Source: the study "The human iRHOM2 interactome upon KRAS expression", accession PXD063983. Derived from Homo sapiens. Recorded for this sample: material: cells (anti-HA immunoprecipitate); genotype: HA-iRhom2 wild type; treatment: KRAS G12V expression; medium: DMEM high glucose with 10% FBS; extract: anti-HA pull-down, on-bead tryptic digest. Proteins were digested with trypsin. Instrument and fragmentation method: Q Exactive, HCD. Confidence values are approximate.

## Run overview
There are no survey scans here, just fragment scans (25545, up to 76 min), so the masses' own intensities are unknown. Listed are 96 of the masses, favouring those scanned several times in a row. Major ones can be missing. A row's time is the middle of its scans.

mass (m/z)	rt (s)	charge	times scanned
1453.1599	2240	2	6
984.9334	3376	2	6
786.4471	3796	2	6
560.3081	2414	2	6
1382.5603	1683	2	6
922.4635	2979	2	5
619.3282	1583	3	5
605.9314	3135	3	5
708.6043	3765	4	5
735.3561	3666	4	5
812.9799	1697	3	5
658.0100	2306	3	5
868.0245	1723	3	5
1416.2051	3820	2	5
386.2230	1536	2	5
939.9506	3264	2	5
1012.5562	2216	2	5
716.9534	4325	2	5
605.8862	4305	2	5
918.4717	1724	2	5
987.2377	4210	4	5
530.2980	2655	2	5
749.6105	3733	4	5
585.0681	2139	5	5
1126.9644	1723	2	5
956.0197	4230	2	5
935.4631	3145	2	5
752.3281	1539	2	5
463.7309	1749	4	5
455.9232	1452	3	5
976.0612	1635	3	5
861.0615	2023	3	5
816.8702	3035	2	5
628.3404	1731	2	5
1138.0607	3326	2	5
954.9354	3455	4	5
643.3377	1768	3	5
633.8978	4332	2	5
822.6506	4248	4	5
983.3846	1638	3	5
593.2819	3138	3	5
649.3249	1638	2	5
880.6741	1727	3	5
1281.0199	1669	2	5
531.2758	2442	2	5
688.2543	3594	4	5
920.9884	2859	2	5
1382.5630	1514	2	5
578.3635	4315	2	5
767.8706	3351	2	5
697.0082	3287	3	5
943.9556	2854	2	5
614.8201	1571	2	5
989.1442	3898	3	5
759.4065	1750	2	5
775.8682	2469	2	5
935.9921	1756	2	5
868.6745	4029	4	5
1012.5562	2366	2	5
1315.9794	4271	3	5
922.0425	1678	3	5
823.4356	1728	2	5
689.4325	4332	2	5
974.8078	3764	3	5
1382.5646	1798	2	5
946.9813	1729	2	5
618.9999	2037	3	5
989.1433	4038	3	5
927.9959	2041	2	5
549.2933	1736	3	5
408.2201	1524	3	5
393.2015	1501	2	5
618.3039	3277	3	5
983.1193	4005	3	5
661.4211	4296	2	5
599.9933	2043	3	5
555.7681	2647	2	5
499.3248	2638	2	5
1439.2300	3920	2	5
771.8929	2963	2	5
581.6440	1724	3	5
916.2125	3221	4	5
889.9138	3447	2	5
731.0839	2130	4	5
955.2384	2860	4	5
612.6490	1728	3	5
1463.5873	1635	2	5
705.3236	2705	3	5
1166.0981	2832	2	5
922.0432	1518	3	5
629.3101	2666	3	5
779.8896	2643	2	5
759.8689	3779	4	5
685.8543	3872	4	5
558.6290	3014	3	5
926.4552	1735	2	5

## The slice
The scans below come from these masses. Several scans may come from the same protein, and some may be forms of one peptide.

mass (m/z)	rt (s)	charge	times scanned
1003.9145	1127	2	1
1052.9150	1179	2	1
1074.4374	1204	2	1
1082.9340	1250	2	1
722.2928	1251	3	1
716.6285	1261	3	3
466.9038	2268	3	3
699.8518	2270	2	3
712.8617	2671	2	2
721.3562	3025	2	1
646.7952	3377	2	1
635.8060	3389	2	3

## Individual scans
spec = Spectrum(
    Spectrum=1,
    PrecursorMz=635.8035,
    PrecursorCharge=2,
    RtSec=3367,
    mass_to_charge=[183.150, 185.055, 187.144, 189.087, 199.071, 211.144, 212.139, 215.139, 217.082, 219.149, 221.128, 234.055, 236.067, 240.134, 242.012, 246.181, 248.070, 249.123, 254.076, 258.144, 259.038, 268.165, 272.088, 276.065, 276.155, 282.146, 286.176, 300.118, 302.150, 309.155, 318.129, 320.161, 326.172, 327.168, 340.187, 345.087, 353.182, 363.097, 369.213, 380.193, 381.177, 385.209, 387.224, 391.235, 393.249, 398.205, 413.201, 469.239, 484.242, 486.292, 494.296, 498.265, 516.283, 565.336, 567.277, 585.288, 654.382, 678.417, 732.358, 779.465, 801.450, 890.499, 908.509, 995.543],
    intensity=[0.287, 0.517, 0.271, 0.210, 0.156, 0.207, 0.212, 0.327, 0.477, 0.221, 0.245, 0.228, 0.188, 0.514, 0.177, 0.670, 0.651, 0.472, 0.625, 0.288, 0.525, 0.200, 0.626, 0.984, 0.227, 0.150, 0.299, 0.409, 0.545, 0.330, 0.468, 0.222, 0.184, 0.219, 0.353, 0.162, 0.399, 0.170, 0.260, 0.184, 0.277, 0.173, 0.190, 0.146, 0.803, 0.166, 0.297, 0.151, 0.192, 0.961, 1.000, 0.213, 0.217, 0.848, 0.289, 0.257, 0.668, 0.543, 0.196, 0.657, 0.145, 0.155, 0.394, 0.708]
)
Likeliest peptide: DC[Carbamidomethyl]SETLATFVK
Probability correct: 0.99
Other possibilities: none found
Assignments: 246.181 -> y2, 248.070 -> a2, 268.165 -> int TLA-H2O, 276.065 -> b2, 286.176 -> int TLA, 300.118 -> int SET-H2O, 302.150 -> int ATF-H2O, 318.129 -> int SET, 320.161 -> int ATF, 345.087 -> b3-H2O, 363.097 -> b3, 387.224 -> int TLAT, 393.249 -> y3, 494.296 -> y4, 565.336 -> y5, 678.417 -> y6, 779.465 -> y7, 890.499 -> y8-H2O, 908.509 -> y8, 995.543 -> y9

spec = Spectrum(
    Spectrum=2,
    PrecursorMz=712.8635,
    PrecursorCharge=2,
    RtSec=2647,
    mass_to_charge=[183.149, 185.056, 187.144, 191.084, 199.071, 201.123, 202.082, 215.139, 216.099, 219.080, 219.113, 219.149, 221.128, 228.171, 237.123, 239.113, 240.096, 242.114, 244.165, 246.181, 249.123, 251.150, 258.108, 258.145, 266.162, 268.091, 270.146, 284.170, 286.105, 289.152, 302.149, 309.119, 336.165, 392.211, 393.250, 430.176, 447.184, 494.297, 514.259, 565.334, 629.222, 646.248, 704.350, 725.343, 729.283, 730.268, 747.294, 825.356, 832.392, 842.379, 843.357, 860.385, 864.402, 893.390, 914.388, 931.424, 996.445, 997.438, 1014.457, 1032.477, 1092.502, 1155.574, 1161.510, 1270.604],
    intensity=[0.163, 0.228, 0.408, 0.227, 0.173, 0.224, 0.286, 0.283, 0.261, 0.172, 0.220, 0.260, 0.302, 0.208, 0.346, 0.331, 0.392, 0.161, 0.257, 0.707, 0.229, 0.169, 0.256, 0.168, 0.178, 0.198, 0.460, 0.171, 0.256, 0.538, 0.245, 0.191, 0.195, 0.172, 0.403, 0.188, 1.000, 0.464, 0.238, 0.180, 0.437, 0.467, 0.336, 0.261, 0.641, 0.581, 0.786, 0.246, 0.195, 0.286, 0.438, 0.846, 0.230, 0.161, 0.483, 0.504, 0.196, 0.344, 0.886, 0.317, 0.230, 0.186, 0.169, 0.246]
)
Relative to scan 1, the neutral mass is about 154.12 Da heavier. Recurring here: scan 1's y2, y3, y4 and y5. Shifted by that mass: scan 1's b2 to 430.176 (b3 here).
Likeliest peptide: [Delta:H(2)C(2)]-KDC[Carbamidomethyl]SETLATFVK
Probability correct: 0.90
Other possibilities: none found
Assignments: 187.144 -> int TL-CO, 215.139 -> int TL, 221.128 -> int TF-CO, 228.171 -> y2-H2O, 246.181 -> y2, 249.123 -> int TF, 270.146 -> b2, 393.250 -> y3, 430.176 -> b3, 494.297 -> y4, 565.334 -> y5, 629.222 -> b5-NH3, 646.248 -> b5, 704.350 -> parent-NH3^2+, 729.283 -> b6-H2O, 730.268 -> b6-NH3, 747.294 -> b6, 832.392 -> a7, 842.379 -> b7-H2O, 843.357 -> b7-NH3, 860.385 -> b7, 914.388 -> b8-NH3, 931.424 -> b8, 1014.457 -> b9-H2O, 1032.477 -> b9, 1155.574 -> y10, 1161.510 -> b10-H2O, 1270.604 -> y11

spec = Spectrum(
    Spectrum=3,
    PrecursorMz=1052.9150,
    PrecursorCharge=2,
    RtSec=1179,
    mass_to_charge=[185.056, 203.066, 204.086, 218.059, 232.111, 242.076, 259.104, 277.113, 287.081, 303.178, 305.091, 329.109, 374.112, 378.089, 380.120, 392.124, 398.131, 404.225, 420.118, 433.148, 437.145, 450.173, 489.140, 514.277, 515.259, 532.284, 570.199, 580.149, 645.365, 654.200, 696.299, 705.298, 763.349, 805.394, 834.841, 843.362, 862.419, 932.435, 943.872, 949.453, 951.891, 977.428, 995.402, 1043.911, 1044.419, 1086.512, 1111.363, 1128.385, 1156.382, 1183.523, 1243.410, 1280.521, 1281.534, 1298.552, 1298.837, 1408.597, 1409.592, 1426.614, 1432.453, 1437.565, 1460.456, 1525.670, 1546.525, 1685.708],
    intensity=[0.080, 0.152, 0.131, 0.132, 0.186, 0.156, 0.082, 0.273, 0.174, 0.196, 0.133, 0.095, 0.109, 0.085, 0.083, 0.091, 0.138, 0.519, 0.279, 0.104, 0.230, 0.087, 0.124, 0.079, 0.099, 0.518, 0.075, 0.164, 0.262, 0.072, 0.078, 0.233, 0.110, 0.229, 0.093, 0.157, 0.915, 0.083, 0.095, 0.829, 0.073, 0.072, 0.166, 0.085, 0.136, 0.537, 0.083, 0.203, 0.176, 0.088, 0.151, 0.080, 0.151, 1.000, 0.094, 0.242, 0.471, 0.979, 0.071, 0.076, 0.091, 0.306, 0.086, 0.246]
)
Likeliest peptide: DSGC[Carbamidomethyl]C[Carbamidomethyl]VQN[Ammonia-loss]DHSGC[Carbamidomethyl]IQTQR
Probability correct: 0.75
Other possibilities: none found
Assignments: 185.056 -> b2-H2O, 203.066 -> b2, 218.059 -> int GC[Carbamidomethyl], 242.076 -> b3-H2O, 287.081 -> int SGC[Carbamidomethyl]-H2O, 303.178 -> y2, 305.091 -> int SGC[Carbamidomethyl], 378.089 -> int GC[Carbamidomethyl]C[Carbamidomethyl], 392.124 -> a4, 404.225 -> y3, 420.118 -> b4, 437.145 -> int N[Ammonia-loss]DHS, 514.277 -> y4-H2O, 515.259 -> y4-NH3, 532.284 -> y4, 580.149 -> b5, 645.365 -> y5, 705.298 -> y12-NH3^2+, 763.349 -> y13^2+, 805.394 -> y6, 834.841 -> y14-NH3^2+, 843.362 -> y14^2+, 862.419 -> y7, 949.453 -> y8, 951.891 -> y16^2+, 995.402 -> y17^2+, 1043.911 -> parent-H2O^2+, 1044.419 -> parent-H2O^2+ isotope, 1086.512 -> y9, 1128.385 -> a10, 1156.382 -> b10, 1183.523 -> y10-H2O, 1243.410 -> b11, 1281.534 -> y11-NH3, 1298.552 -> y11, 1408.597 -> y12-H2O, 1409.592 -> y12-NH3, 1426.614 -> y12, 1460.456 -> b13, 1525.670 -> y13, 1685.708 -> y14

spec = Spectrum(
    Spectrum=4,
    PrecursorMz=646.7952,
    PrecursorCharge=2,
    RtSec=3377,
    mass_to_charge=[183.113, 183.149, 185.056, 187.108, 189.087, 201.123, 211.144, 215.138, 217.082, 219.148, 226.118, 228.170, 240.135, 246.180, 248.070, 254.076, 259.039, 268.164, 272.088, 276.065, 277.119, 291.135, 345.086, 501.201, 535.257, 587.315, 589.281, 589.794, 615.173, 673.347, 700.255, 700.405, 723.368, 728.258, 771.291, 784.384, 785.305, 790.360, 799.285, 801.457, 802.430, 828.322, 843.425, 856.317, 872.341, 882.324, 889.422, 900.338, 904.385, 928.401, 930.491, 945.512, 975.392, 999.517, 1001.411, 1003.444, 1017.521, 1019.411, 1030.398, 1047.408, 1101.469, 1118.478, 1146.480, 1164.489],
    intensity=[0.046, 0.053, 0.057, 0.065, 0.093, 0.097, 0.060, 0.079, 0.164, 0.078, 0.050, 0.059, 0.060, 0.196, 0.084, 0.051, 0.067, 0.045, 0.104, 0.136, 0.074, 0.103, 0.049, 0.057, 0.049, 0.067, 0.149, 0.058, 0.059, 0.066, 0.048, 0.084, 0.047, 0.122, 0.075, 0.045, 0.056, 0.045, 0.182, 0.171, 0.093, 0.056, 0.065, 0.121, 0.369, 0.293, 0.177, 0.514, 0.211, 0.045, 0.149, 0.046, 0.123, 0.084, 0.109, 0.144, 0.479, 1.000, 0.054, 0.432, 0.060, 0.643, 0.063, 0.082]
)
Against scan 1, the neutral mass is about 21.98 Da heavier. The peaks in common include scan 1's b2 and y2. Moved by the same mass: scan 1's y8 to 930.491, y9 to 1017.521.
Likeliest peptide: DC[Carbamidomethyl]SETLATFVK with a sodium ion in place of a proton (+21.982 Da); the site is not settled
Probability correct: 0.90
Other possibilities: none found
Assignments: 228.170 -> y2-H2O, 246.180 -> y2, 248.070 -> a2, 276.065 -> b2, 345.086 -> b3-H2O, 589.281 -> y10^2+, 615.173 -> b5, 700.255 -> a6, 728.258 -> b6, 771.291 -> a7, 799.285 -> b7, 872.341 -> a8, 882.324 -> b8-H2O, 900.338 -> b8, 930.491 -> y8, 999.517 -> y9-H2O, 1017.521 -> y9, 1019.411 -> a9, 1047.408 -> b9, 1118.478 -> a10, 1146.480 -> b10

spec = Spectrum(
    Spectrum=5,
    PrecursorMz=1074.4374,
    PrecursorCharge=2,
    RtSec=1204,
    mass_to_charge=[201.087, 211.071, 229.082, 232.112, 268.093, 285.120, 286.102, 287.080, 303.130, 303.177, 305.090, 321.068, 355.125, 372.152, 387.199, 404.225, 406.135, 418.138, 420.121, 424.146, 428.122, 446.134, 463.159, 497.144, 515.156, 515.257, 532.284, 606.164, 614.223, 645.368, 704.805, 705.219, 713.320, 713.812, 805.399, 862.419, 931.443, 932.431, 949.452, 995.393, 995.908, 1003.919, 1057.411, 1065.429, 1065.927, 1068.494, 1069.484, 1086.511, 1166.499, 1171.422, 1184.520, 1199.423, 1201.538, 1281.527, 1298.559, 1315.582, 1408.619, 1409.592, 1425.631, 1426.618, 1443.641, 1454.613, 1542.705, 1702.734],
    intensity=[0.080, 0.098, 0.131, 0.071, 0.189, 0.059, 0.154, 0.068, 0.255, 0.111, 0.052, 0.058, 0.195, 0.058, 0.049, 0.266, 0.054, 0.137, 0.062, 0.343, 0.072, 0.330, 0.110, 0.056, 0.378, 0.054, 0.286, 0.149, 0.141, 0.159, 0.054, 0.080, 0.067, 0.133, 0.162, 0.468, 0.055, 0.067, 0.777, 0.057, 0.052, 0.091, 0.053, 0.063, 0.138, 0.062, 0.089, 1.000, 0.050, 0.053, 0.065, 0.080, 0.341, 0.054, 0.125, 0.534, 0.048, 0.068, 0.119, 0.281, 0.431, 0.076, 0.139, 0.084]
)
Likeliest peptide: [Delta:H(2)C(2)]-DSGC[Carbamidomethyl]C[Carbamidomethyl]VQNDHSGC[Carbamidomethyl]IQTQR
Probability correct: 0.90
Other possibilities: none found
Assignments: 201.087 -> a2, 211.071 -> b2-H2O, 229.082 -> b2, 268.093 -> b3-H2O, 286.102 -> b3, 287.080 -> int SGC[Carbamidomethyl]-H2O, 303.177 -> y2, 305.090 -> int SGC[Carbamidomethyl], 321.068 -> int C[Carbamidomethyl]C[Carbamidomethyl], 387.199 -> y3-NH3, 404.225 -> y3, 418.138 -> a4, 428.122 -> b4-H2O, 446.134 -> b4, 515.257 -> y4-NH3, 532.284 -> y4, 606.164 -> b5, 645.368 -> y5, 713.320 -> y12-H2O^2+, 713.812 -> y12-NH3^2+, 805.399 -> y6, 862.419 -> y7, 931.443 -> y8-H2O, 932.431 -> y8-NH3, 949.452 -> y8, 995.393 -> y17-NH3^2+, 1003.919 -> y17^2+, 1065.429 -> parent-H2O^2+, 1065.927 -> parent-NH3^2+, 1068.494 -> y9-H2O, 1069.484 -> y9-NH3, 1086.511 -> y9, 1171.422 -> a10, 1184.520 -> y10-NH3, 1199.423 -> b10, 1201.538 -> y10, 1298.559 -> y11-NH3, 1315.582 -> y11, 1425.631 -> y12-H2O, 1426.618 -> y12-NH3, 1443.641 -> y12, 1542.705 -> y13, 1702.734 -> y14

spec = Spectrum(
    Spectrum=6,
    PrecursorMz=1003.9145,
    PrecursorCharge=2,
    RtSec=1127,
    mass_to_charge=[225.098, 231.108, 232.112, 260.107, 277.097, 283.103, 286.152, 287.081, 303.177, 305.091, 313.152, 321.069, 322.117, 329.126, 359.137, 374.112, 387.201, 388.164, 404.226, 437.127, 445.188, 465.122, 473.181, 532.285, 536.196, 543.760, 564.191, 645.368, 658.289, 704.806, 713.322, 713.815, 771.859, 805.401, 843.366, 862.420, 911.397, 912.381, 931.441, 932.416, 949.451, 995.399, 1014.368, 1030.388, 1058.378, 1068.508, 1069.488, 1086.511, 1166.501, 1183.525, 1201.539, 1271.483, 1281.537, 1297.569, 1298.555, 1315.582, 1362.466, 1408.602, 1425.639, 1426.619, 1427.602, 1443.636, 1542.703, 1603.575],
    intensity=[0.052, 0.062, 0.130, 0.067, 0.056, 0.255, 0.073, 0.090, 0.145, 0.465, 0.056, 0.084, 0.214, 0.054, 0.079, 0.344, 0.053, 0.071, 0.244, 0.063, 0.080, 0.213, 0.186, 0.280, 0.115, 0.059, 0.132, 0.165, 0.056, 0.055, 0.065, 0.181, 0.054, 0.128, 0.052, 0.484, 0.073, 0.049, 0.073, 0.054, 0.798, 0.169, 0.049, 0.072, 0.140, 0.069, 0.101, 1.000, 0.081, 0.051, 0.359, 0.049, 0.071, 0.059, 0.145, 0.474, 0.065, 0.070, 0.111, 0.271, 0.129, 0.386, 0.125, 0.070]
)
Against scan 5, the neutral mass is about 141.05 Da lighter. The peaks in common include scan 5's y6, y7, y8, y9, y10, y11, y12 and y13. Shifted by that mass: scan 5's b4 to 305.091 (b3 here), b5 to 465.122 (b4 here), b10 to 1058.378 (b9 here).
Likeliest peptide: SGC[Carbamidomethyl]C[Carbamidomethyl]VQNDHSGC[Carbamidomethyl]IQTQR
Probability correct: 0.99
Other possibilities: none found
Assignments: 225.098 -> int HS, 232.112 -> int C[Carbamidomethyl]V-CO, 260.107 -> int C[Carbamidomethyl]V, 277.097 -> a3, 286.152 -> y2-NH3, 287.081 -> b3-H2O, 303.177 -> y2, 305.091 -> b3, 321.069 -> int C[Carbamidomethyl]C[Carbamidomethyl], 387.201 -> y3-NH3, 388.164 -> int C[Carbamidomethyl]VQ, 404.226 -> y3, 437.127 -> a4, 465.122 -> b4, 532.285 -> y4, 536.196 -> a5, 543.760 -> y9^2+, 564.191 -> b5, 645.368 -> y5, 658.289 -> y11^2+, 713.322 -> y12-H2O^2+, 713.815 -> y12-NH3^2+, 771.859 -> y13^2+, 805.401 -> y6, 843.366 -> y14-NH3^2+, 862.420 -> y7, 931.441 -> y8-H2O, 949.451 -> y8, 995.399 -> parent-NH3^2+, 1030.388 -> a9, 1058.378 -> b9, 1068.508 -> y9-H2O, 1069.488 -> y9-NH3, 1086.511 -> y9, 1183.525 -> y10-H2O, 1201.539 -> y10, 1297.569 -> y11-H2O, 1298.555 -> y11-NH3, 1315.582 -> y11, 1362.466 -> b12, 1425.639 -> y12-H2O, 1426.619 -> y12-NH3, 1443.636 -> y12, 1542.703 -> y13

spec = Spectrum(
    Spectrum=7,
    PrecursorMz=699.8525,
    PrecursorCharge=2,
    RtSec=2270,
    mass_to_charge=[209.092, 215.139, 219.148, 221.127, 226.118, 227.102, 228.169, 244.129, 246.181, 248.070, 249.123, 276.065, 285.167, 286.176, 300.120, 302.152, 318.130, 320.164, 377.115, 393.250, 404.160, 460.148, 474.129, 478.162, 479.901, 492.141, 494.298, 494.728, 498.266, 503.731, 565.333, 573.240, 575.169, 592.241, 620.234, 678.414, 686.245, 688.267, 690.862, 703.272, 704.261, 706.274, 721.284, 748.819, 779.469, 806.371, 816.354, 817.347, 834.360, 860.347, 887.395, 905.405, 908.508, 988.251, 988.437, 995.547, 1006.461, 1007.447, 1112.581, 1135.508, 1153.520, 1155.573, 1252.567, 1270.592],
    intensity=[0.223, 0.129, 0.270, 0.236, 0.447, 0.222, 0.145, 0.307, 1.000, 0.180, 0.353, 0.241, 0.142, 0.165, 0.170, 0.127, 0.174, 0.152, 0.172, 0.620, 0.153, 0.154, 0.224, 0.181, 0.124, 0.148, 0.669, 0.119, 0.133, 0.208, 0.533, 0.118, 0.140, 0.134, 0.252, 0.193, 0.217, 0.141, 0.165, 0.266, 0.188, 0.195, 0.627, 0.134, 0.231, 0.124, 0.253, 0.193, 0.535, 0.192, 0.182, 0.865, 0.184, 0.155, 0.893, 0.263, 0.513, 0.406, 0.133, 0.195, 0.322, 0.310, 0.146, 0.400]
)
Relative to scan 2, the neutral mass is about 26.02 Da lighter. The peaks in common include scan 2's y2, y3, y4, y5, y10 and y11. Moved by the same mass: that scan's b2 to 244.129, b3 to 404.160, b5 to 620.234, b6 to 721.284, b7 to 834.360.
Likeliest peptide: KDC[Carbamidomethyl]SETLATFVK
Probability correct: 0.99
Other possibilities: none found
Assignments: 215.139 -> int TL, 221.127 -> int TF-CO, 226.118 -> b2-H2O, 227.102 -> b2-NH3, 228.169 -> y2-H2O, 244.129 -> b2, 246.181 -> y2, 248.070 -> int C[Carbamidomethyl]S, 249.123 -> int TF, 276.065 -> int DC[Carbamidomethyl], 286.176 -> int TLA, 300.120 -> int SET-H2O, 318.130 -> int SET, 377.115 -> int C[Carbamidomethyl]SE, 393.250 -> y3, 404.160 -> b3, 478.162 -> int C[Carbamidomethyl]SET, 492.141 -> int DC[Carbamidomethyl]SE, 494.298 -> y4, 494.728 -> b9-H2O^2+, 503.731 -> b9^2+, 565.333 -> y5, 592.241 -> a5, 620.234 -> b5, 678.414 -> y6, 703.272 -> b6-H2O, 704.261 -> b6-NH3, 721.284 -> b6, 779.469 -> y7, 806.371 -> a7, 816.354 -> b7-H2O, 817.347 -> b7-NH3, 834.360 -> b7, 887.395 -> b8-H2O, 905.405 -> b8, 908.508 -> y8, 988.437 -> b9-H2O, 995.547 -> y9, 1006.461 -> b9, 1135.508 -> b10-H2O, 1153.520 -> b10, 1155.573 -> y10, 1270.592 -> y11

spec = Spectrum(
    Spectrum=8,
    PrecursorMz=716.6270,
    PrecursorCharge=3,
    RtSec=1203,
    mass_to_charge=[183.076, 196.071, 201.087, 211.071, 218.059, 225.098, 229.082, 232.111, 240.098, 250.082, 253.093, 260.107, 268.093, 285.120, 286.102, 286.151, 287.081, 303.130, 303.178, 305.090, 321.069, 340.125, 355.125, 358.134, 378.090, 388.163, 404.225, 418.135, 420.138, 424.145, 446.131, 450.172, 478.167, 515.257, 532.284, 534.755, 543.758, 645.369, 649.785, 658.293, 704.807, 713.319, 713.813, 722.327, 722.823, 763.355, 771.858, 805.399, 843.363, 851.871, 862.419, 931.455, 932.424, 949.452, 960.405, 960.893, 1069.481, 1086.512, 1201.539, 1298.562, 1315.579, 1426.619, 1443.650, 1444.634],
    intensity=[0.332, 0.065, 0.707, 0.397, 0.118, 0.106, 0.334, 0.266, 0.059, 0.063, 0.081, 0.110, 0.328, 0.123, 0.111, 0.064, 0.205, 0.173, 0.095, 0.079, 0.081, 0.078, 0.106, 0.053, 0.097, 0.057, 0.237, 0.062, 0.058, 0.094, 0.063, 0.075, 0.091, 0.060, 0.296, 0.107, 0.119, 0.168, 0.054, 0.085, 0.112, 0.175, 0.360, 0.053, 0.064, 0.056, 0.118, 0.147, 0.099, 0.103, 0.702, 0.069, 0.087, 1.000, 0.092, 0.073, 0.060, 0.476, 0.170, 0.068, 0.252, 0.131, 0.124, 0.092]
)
Same neutral mass as scan 5, at another charge and at about the same time. The peaks in common include scan 5's y5, y6, y7, y8, y9, y10, y11 and y12.
Likeliest peptide: [Delta:H(2)C(2)]-DSGC[Carbamidomethyl]C[Carbamidomethyl]VQNDHSGC[Carbamidomethyl]IQTQR
Probability correct: 0.90
Other possibilities: none found
Assignments: 201.087 -> a2, 211.071 -> b2-H2O, 218.059 -> int GC[Carbamidomethyl], 225.098 -> int HS, 229.082 -> b2, 232.111 -> int C[Carbamidomethyl]V-CO, 253.093 -> int DH, 260.107 -> int C[Carbamidomethyl]V, 268.093 -> b3-H2O, 286.102 -> b3, 286.151 -> y2-NH3, 287.081 -> int SGC[Carbamidomethyl]-H2O, 303.178 -> y2, 305.090 -> int SGC[Carbamidomethyl], 321.069 -> int C[Carbamidomethyl]C[Carbamidomethyl], 340.125 -> int DHS, 358.134 -> int QND, 378.090 -> int GC[Carbamidomethyl]C[Carbamidomethyl], 388.163 -> int C[Carbamidomethyl]VQ, 404.225 -> y3, 420.138 -> int C[Carbamidomethyl]C[Carbamidomethyl]V, 446.131 -> b4, 515.257 -> y4-NH3, 532.284 -> y4, 534.755 -> y9-H2O^2+, 543.758 -> y9^2+, 645.369 -> y5, 649.785 -> y11-NH3^2+, 658.293 -> y11^2+, 713.319 -> y12-H2O^2+, 713.813 -> y12-NH3^2+, 722.327 -> y12^2+, 722.823 -> y12^2+ isotope, 771.858 -> y13^2+, 805.399 -> y6, 843.363 -> y14-NH3^2+, 851.871 -> y14^2+, 862.419 -> y7, 932.424 -> y8-NH3, 949.452 -> y8, 960.405 -> y16^2+, 1069.481 -> y9-NH3, 1086.512 -> y9, 1201.539 -> y10, 1298.562 -> y11-NH3, 1315.579 -> y11, 1426.619 -> y12-NH3, 1443.650 -> y12

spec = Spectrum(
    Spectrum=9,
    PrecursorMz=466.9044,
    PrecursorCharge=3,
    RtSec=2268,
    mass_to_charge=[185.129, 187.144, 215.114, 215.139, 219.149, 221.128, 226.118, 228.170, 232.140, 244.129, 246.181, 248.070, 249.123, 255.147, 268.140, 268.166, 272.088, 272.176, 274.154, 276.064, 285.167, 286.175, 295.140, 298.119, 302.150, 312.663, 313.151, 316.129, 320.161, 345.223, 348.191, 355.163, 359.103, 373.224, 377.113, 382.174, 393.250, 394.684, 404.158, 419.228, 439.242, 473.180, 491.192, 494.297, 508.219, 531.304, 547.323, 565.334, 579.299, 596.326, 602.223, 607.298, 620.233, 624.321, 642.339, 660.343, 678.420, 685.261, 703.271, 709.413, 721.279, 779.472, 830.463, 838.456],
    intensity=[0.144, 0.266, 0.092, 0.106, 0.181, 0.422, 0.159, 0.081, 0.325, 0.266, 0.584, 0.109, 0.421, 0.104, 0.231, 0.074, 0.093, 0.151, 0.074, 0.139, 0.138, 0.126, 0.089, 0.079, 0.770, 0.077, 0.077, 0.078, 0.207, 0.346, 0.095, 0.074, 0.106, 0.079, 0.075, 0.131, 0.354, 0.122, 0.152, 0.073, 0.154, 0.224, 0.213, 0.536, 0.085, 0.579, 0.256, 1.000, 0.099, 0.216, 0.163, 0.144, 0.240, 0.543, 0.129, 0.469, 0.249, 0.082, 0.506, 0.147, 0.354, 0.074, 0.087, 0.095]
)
Same neutral mass as scan 7, at another charge and at about the same time. Recurring here: scan 7's b5, b6, y2, y3, y4, y5, y6 and y7.
Likeliest peptide: KDC[Carbamidomethyl]SETLATFVK
Probability correct: 0.99
Other possibilities: none found
Assignments: 226.118 -> b2-H2O, 228.170 -> y2-H2O, 244.129 -> b2, 246.181 -> y2, 268.166 -> int TLA-H2O, 286.175 -> int TLA, 302.150 -> int ATF-H2O, 320.161 -> int ATF, 348.191 -> int TFV, 359.103 -> int C[Carbamidomethyl]SE-H2O, 377.113 -> int C[Carbamidomethyl]SE, 393.250 -> y3, 404.158 -> b3, 419.228 -> int ATFV, 473.180 -> b4-H2O, 491.192 -> b4, 494.297 -> y4, 547.323 -> y5-H2O, 565.334 -> y5, 602.223 -> b5-H2O, 620.233 -> b5, 678.420 -> y6, 703.271 -> b6-H2O, 721.279 -> b6, 779.472 -> y7

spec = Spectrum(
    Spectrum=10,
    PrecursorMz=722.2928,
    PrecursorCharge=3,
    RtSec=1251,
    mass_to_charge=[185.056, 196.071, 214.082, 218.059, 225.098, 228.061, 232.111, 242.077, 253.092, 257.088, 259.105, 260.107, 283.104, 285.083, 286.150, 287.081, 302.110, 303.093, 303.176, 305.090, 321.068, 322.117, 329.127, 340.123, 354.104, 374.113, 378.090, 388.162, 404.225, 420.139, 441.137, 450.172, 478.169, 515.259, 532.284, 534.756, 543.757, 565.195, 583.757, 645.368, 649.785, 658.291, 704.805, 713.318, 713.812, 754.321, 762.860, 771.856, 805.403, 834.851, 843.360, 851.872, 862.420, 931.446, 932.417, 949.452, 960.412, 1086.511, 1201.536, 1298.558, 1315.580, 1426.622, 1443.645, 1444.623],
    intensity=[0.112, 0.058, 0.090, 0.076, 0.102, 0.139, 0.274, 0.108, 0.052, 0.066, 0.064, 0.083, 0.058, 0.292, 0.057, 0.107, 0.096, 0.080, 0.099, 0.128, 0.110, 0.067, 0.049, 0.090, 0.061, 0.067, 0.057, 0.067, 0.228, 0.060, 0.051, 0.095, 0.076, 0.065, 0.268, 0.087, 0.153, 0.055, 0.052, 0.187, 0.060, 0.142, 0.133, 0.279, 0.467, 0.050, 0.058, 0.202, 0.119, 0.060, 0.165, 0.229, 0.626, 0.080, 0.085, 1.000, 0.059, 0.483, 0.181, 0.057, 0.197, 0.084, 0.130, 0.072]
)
Compared with scan 5, the neutral mass is about 17.00 Da heavier. Recurring here: scan 5's y5, y6, y7, y8, y9, y10, y11 and y12. Shifted by that mass: scan 5's b3 to 303.093.
Likeliest peptide: [Carbamyl]-DSGC[Carbamidomethyl]C[Carbamidomethyl]VQNDHSGC[Carbamidomethyl]IQTQR
Probability correct: 0.85
Other possibilities: none found
Assignments: 218.059 -> int GC[Carbamidomethyl], 225.098 -> int HS, 228.061 -> b2-H2O, 232.111 -> int C[Carbamidomethyl]V-CO, 253.092 -> int DH, 260.107 -> int C[Carbamidomethyl]V, 285.083 -> b3-H2O, 286.150 -> y2-NH3, 287.081 -> int SGC[Carbamidomethyl]-H2O, 303.093 -> b3, 303.176 -> y2, 305.090 -> int SGC[Carbamidomethyl], 321.068 -> int C[Carbamidomethyl]C[Carbamidomethyl], 322.117 -> int DHS-H2O, 340.123 -> int DHS, 378.090 -> int GC[Carbamidomethyl]C[Carbamidomethyl], 388.162 -> int C[Carbamidomethyl]VQ, 404.225 -> y3, 420.139 -> int C[Carbamidomethyl]C[Carbamidomethyl]V, 515.259 -> y4-NH3, 532.284 -> y4, 534.756 -> y9-H2O^2+, 543.757 -> y9^2+, 645.368 -> y5, 649.785 -> y11-NH3^2+, 658.291 -> y11^2+, 713.318 -> y12-H2O^2+, 713.812 -> y12-NH3^2+, 762.860 -> y13-H2O^2+, 771.856 -> y13^2+, 805.403 -> y6, 843.360 -> y14-NH3^2+, 851.872 -> y14^2+, 862.420 -> y7, 931.446 -> y8-H2O, 932.417 -> y8-NH3, 949.452 -> y8, 1086.511 -> y9, 1201.536 -> y10, 1298.558 -> y11-NH3, 1315.580 -> y11, 1426.622 -> y12-NH3, 1443.645 -> y12

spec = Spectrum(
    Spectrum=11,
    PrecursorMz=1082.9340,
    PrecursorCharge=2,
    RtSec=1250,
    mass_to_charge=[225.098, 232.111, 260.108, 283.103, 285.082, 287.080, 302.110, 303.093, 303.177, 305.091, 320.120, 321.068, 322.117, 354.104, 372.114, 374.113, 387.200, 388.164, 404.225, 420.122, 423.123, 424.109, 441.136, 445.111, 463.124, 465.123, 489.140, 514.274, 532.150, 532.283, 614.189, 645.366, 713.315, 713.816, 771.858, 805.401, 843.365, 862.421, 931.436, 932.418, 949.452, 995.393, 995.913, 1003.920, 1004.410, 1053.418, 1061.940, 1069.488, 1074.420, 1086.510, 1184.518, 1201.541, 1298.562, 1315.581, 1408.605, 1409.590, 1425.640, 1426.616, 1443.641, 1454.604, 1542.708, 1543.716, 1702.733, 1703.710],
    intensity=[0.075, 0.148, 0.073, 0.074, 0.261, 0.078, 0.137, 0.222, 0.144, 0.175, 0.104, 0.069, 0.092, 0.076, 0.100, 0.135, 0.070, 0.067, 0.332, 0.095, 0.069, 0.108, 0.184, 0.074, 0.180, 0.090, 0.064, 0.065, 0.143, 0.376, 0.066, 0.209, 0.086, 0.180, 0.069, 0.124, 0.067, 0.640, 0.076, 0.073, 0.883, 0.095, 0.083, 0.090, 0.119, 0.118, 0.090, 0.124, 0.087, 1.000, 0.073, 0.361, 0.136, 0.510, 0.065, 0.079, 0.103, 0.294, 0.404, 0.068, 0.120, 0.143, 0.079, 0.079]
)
The same neutral mass as scan 10, at another charge and at about the same time. The peaks in common include that scan's y6, y7, y8, y9, y10, y11, y12 and y13^2+.
Likeliest peptide: [Carbamyl]-DSGC[Carbamidomethyl]C[Carbamidomethyl]VQNDHSGC[Carbamidomethyl]IQTQR
Probability correct: 0.85
Other possibilities: none found
Assignments: 225.098 -> int HS, 232.111 -> int C[Carbamidomethyl]V-CO, 260.108 -> int C[Carbamidomethyl]V, 285.082 -> b3-H2O, 287.080 -> int SGC[Carbamidomethyl]-H2O, 303.093 -> b3, 303.177 -> y2, 305.091 -> int SGC[Carbamidomethyl], 321.068 -> int C[Carbamidomethyl]C[Carbamidomethyl], 387.200 -> y3-NH3, 388.164 -> int C[Carbamidomethyl]VQ, 404.225 -> y3, 445.111 -> b4-H2O, 463.124 -> b4, 465.123 -> int SGC[Carbamidomethyl]C[Carbamidomethyl], 514.274 -> y4-H2O, 532.283 -> y4, 645.366 -> y5, 713.315 -> y12-H2O^2+, 713.816 -> y12-NH3^2+, 771.858 -> y13^2+, 805.401 -> y6, 843.365 -> y14-NH3^2+, 862.421 -> y7, 931.436 -> y8-H2O, 932.418 -> y8-NH3, 949.452 -> y8, 995.393 -> y17-NH3^2+, 1003.920 -> y17^2+, 1069.488 -> y9-NH3, 1074.420 -> parent-NH3^2+, 1086.510 -> y9, 1184.518 -> y10-NH3, 1201.541 -> y10, 1298.562 -> y11-NH3, 1315.581 -> y11, 1425.640 -> y12-H2O, 1426.616 -> y12-NH3, 1443.641 -> y12, 1542.708 -> y13, 1543.716 -> y13 isotope, 1702.733 -> y14

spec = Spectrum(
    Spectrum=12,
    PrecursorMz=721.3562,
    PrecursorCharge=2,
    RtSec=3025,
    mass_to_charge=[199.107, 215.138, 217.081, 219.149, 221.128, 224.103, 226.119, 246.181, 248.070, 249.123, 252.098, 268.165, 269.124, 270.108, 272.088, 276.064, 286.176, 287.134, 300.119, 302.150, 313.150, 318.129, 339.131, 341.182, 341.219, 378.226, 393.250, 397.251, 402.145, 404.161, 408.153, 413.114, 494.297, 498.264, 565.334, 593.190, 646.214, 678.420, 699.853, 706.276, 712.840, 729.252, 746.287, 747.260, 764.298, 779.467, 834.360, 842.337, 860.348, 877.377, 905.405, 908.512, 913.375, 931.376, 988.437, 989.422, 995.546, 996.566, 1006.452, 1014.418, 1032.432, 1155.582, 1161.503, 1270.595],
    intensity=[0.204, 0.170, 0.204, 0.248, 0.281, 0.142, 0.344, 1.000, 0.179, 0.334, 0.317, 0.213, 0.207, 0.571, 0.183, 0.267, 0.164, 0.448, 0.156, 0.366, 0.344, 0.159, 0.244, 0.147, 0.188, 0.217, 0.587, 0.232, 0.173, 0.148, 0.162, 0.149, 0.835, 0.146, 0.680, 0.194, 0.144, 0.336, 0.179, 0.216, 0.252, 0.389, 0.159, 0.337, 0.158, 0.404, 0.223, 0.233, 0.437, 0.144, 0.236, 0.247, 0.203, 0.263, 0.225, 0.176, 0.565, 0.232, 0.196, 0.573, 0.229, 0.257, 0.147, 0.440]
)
Against scan 9, the neutral mass is about 43.01 Da heavier. Recurring here: scan 9's y2, y3, y4, y5, y6 and y7. Shifted by that mass: scan 9's b2 to 287.134, b6 to 764.298.
Likeliest peptide: K[Carbamyl]DC[Carbamidomethyl]SETLATFVK
Probability correct: 0.75
Other possibilities: [Carbamyl]-KDC[Carbamidomethyl]SETLATFVK - 0.15
The doubt is over which residue is modified.
Assignments for the leading candidate: 215.138 -> int TL, 217.081 -> int SE, 221.128 -> int TF-CO, 246.181 -> y2, 248.070 -> int C[Carbamidomethyl]S, 249.123 -> int TF, 268.165 -> int TLA-H2O, 269.124 -> b2-H2O, 270.108 -> b2-NH3, 276.064 -> int DC[Carbamidomethyl], 286.176 -> int TLA, 287.134 -> b2, 300.119 -> int SET-H2O, 318.129 -> int SET, 393.250 -> y3, 494.297 -> y4, 565.334 -> y5, 646.214 -> b5-NH3, 678.420 -> y6, 712.840 -> parent-NH3^2+, 746.287 -> b6-H2O, 747.260 -> b6-NH3, 764.298 -> b6, 779.467 -> y7, 860.348 -> b7-NH3, 877.377 -> b7, 908.512 -> y8, 931.376 -> b8-NH3, 995.546 -> y9, 1032.432 -> b9-NH3, 1155.582 -> y10, 1270.595 -> y11

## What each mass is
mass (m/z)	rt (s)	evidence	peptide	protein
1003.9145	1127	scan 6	SGC[Carbamidomethyl]C[Carbamidomethyl]VQNDHSGC[Carbamidomethyl]IQTQR	RHBDF2
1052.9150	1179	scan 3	DSGC[Carbamidomethyl]C[Carbamidomethyl]VQN[Ammonia-loss]DHSGC[Carbamidomethyl]IQTQR (uncertain)	RHBDF2, if the peptide is right
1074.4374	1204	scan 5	[Delta:H(2)C(2)]-DSGC[Carbamidomethyl]C[Carbamidomethyl]VQNDHSGC[Carbamidomethyl]IQTQR	RHBDF2
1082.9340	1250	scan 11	[Carbamyl]-DSGC[Carbamidomethyl]C[Carbamidomethyl]VQNDHSGC[Carbamidomethyl]IQTQR	RHBDF2
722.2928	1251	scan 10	[Carbamyl]-DSGC[Carbamidomethyl]C[Carbamidomethyl]VQNDHSGC[Carbamidomethyl]IQTQR	RHBDF2
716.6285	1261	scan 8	[Delta:H(2)C(2)]-DSGC[Carbamidomethyl]C[Carbamidomethyl]VQNDHSGC[Carbamidomethyl]IQTQR	RHBDF2
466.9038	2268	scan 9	KDC[Carbamidomethyl]SETLATFVK	RHBDF2
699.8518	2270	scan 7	KDC[Carbamidomethyl]SETLATFVK	RHBDF2
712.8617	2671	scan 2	[Delta:H(2)C(2)]-KDC[Carbamidomethyl]SETLATFVK	RHBDF2
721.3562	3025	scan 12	K[Carbamyl]DC[Carbamidomethyl]SETLATFVK (site uncertain)	RHBDF2
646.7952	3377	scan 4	DC[Carbamidomethyl]SETLATFVK + a sodium ion in place of a proton (+21.982 Da) (site open)	RHBDF2
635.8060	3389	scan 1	DC[Carbamidomethyl]SETLATFVK	RHBDF2

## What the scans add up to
- Scans 1, 2, 4, 5, 6, 7, 8, 9, 10, 11 and 12: 4 peptides of Inactive rhomboid protein 2 (RHBDF2, Q6PJF5). These scans cover residues 496-525 of its 856 residues. Scan 3 may belong here too.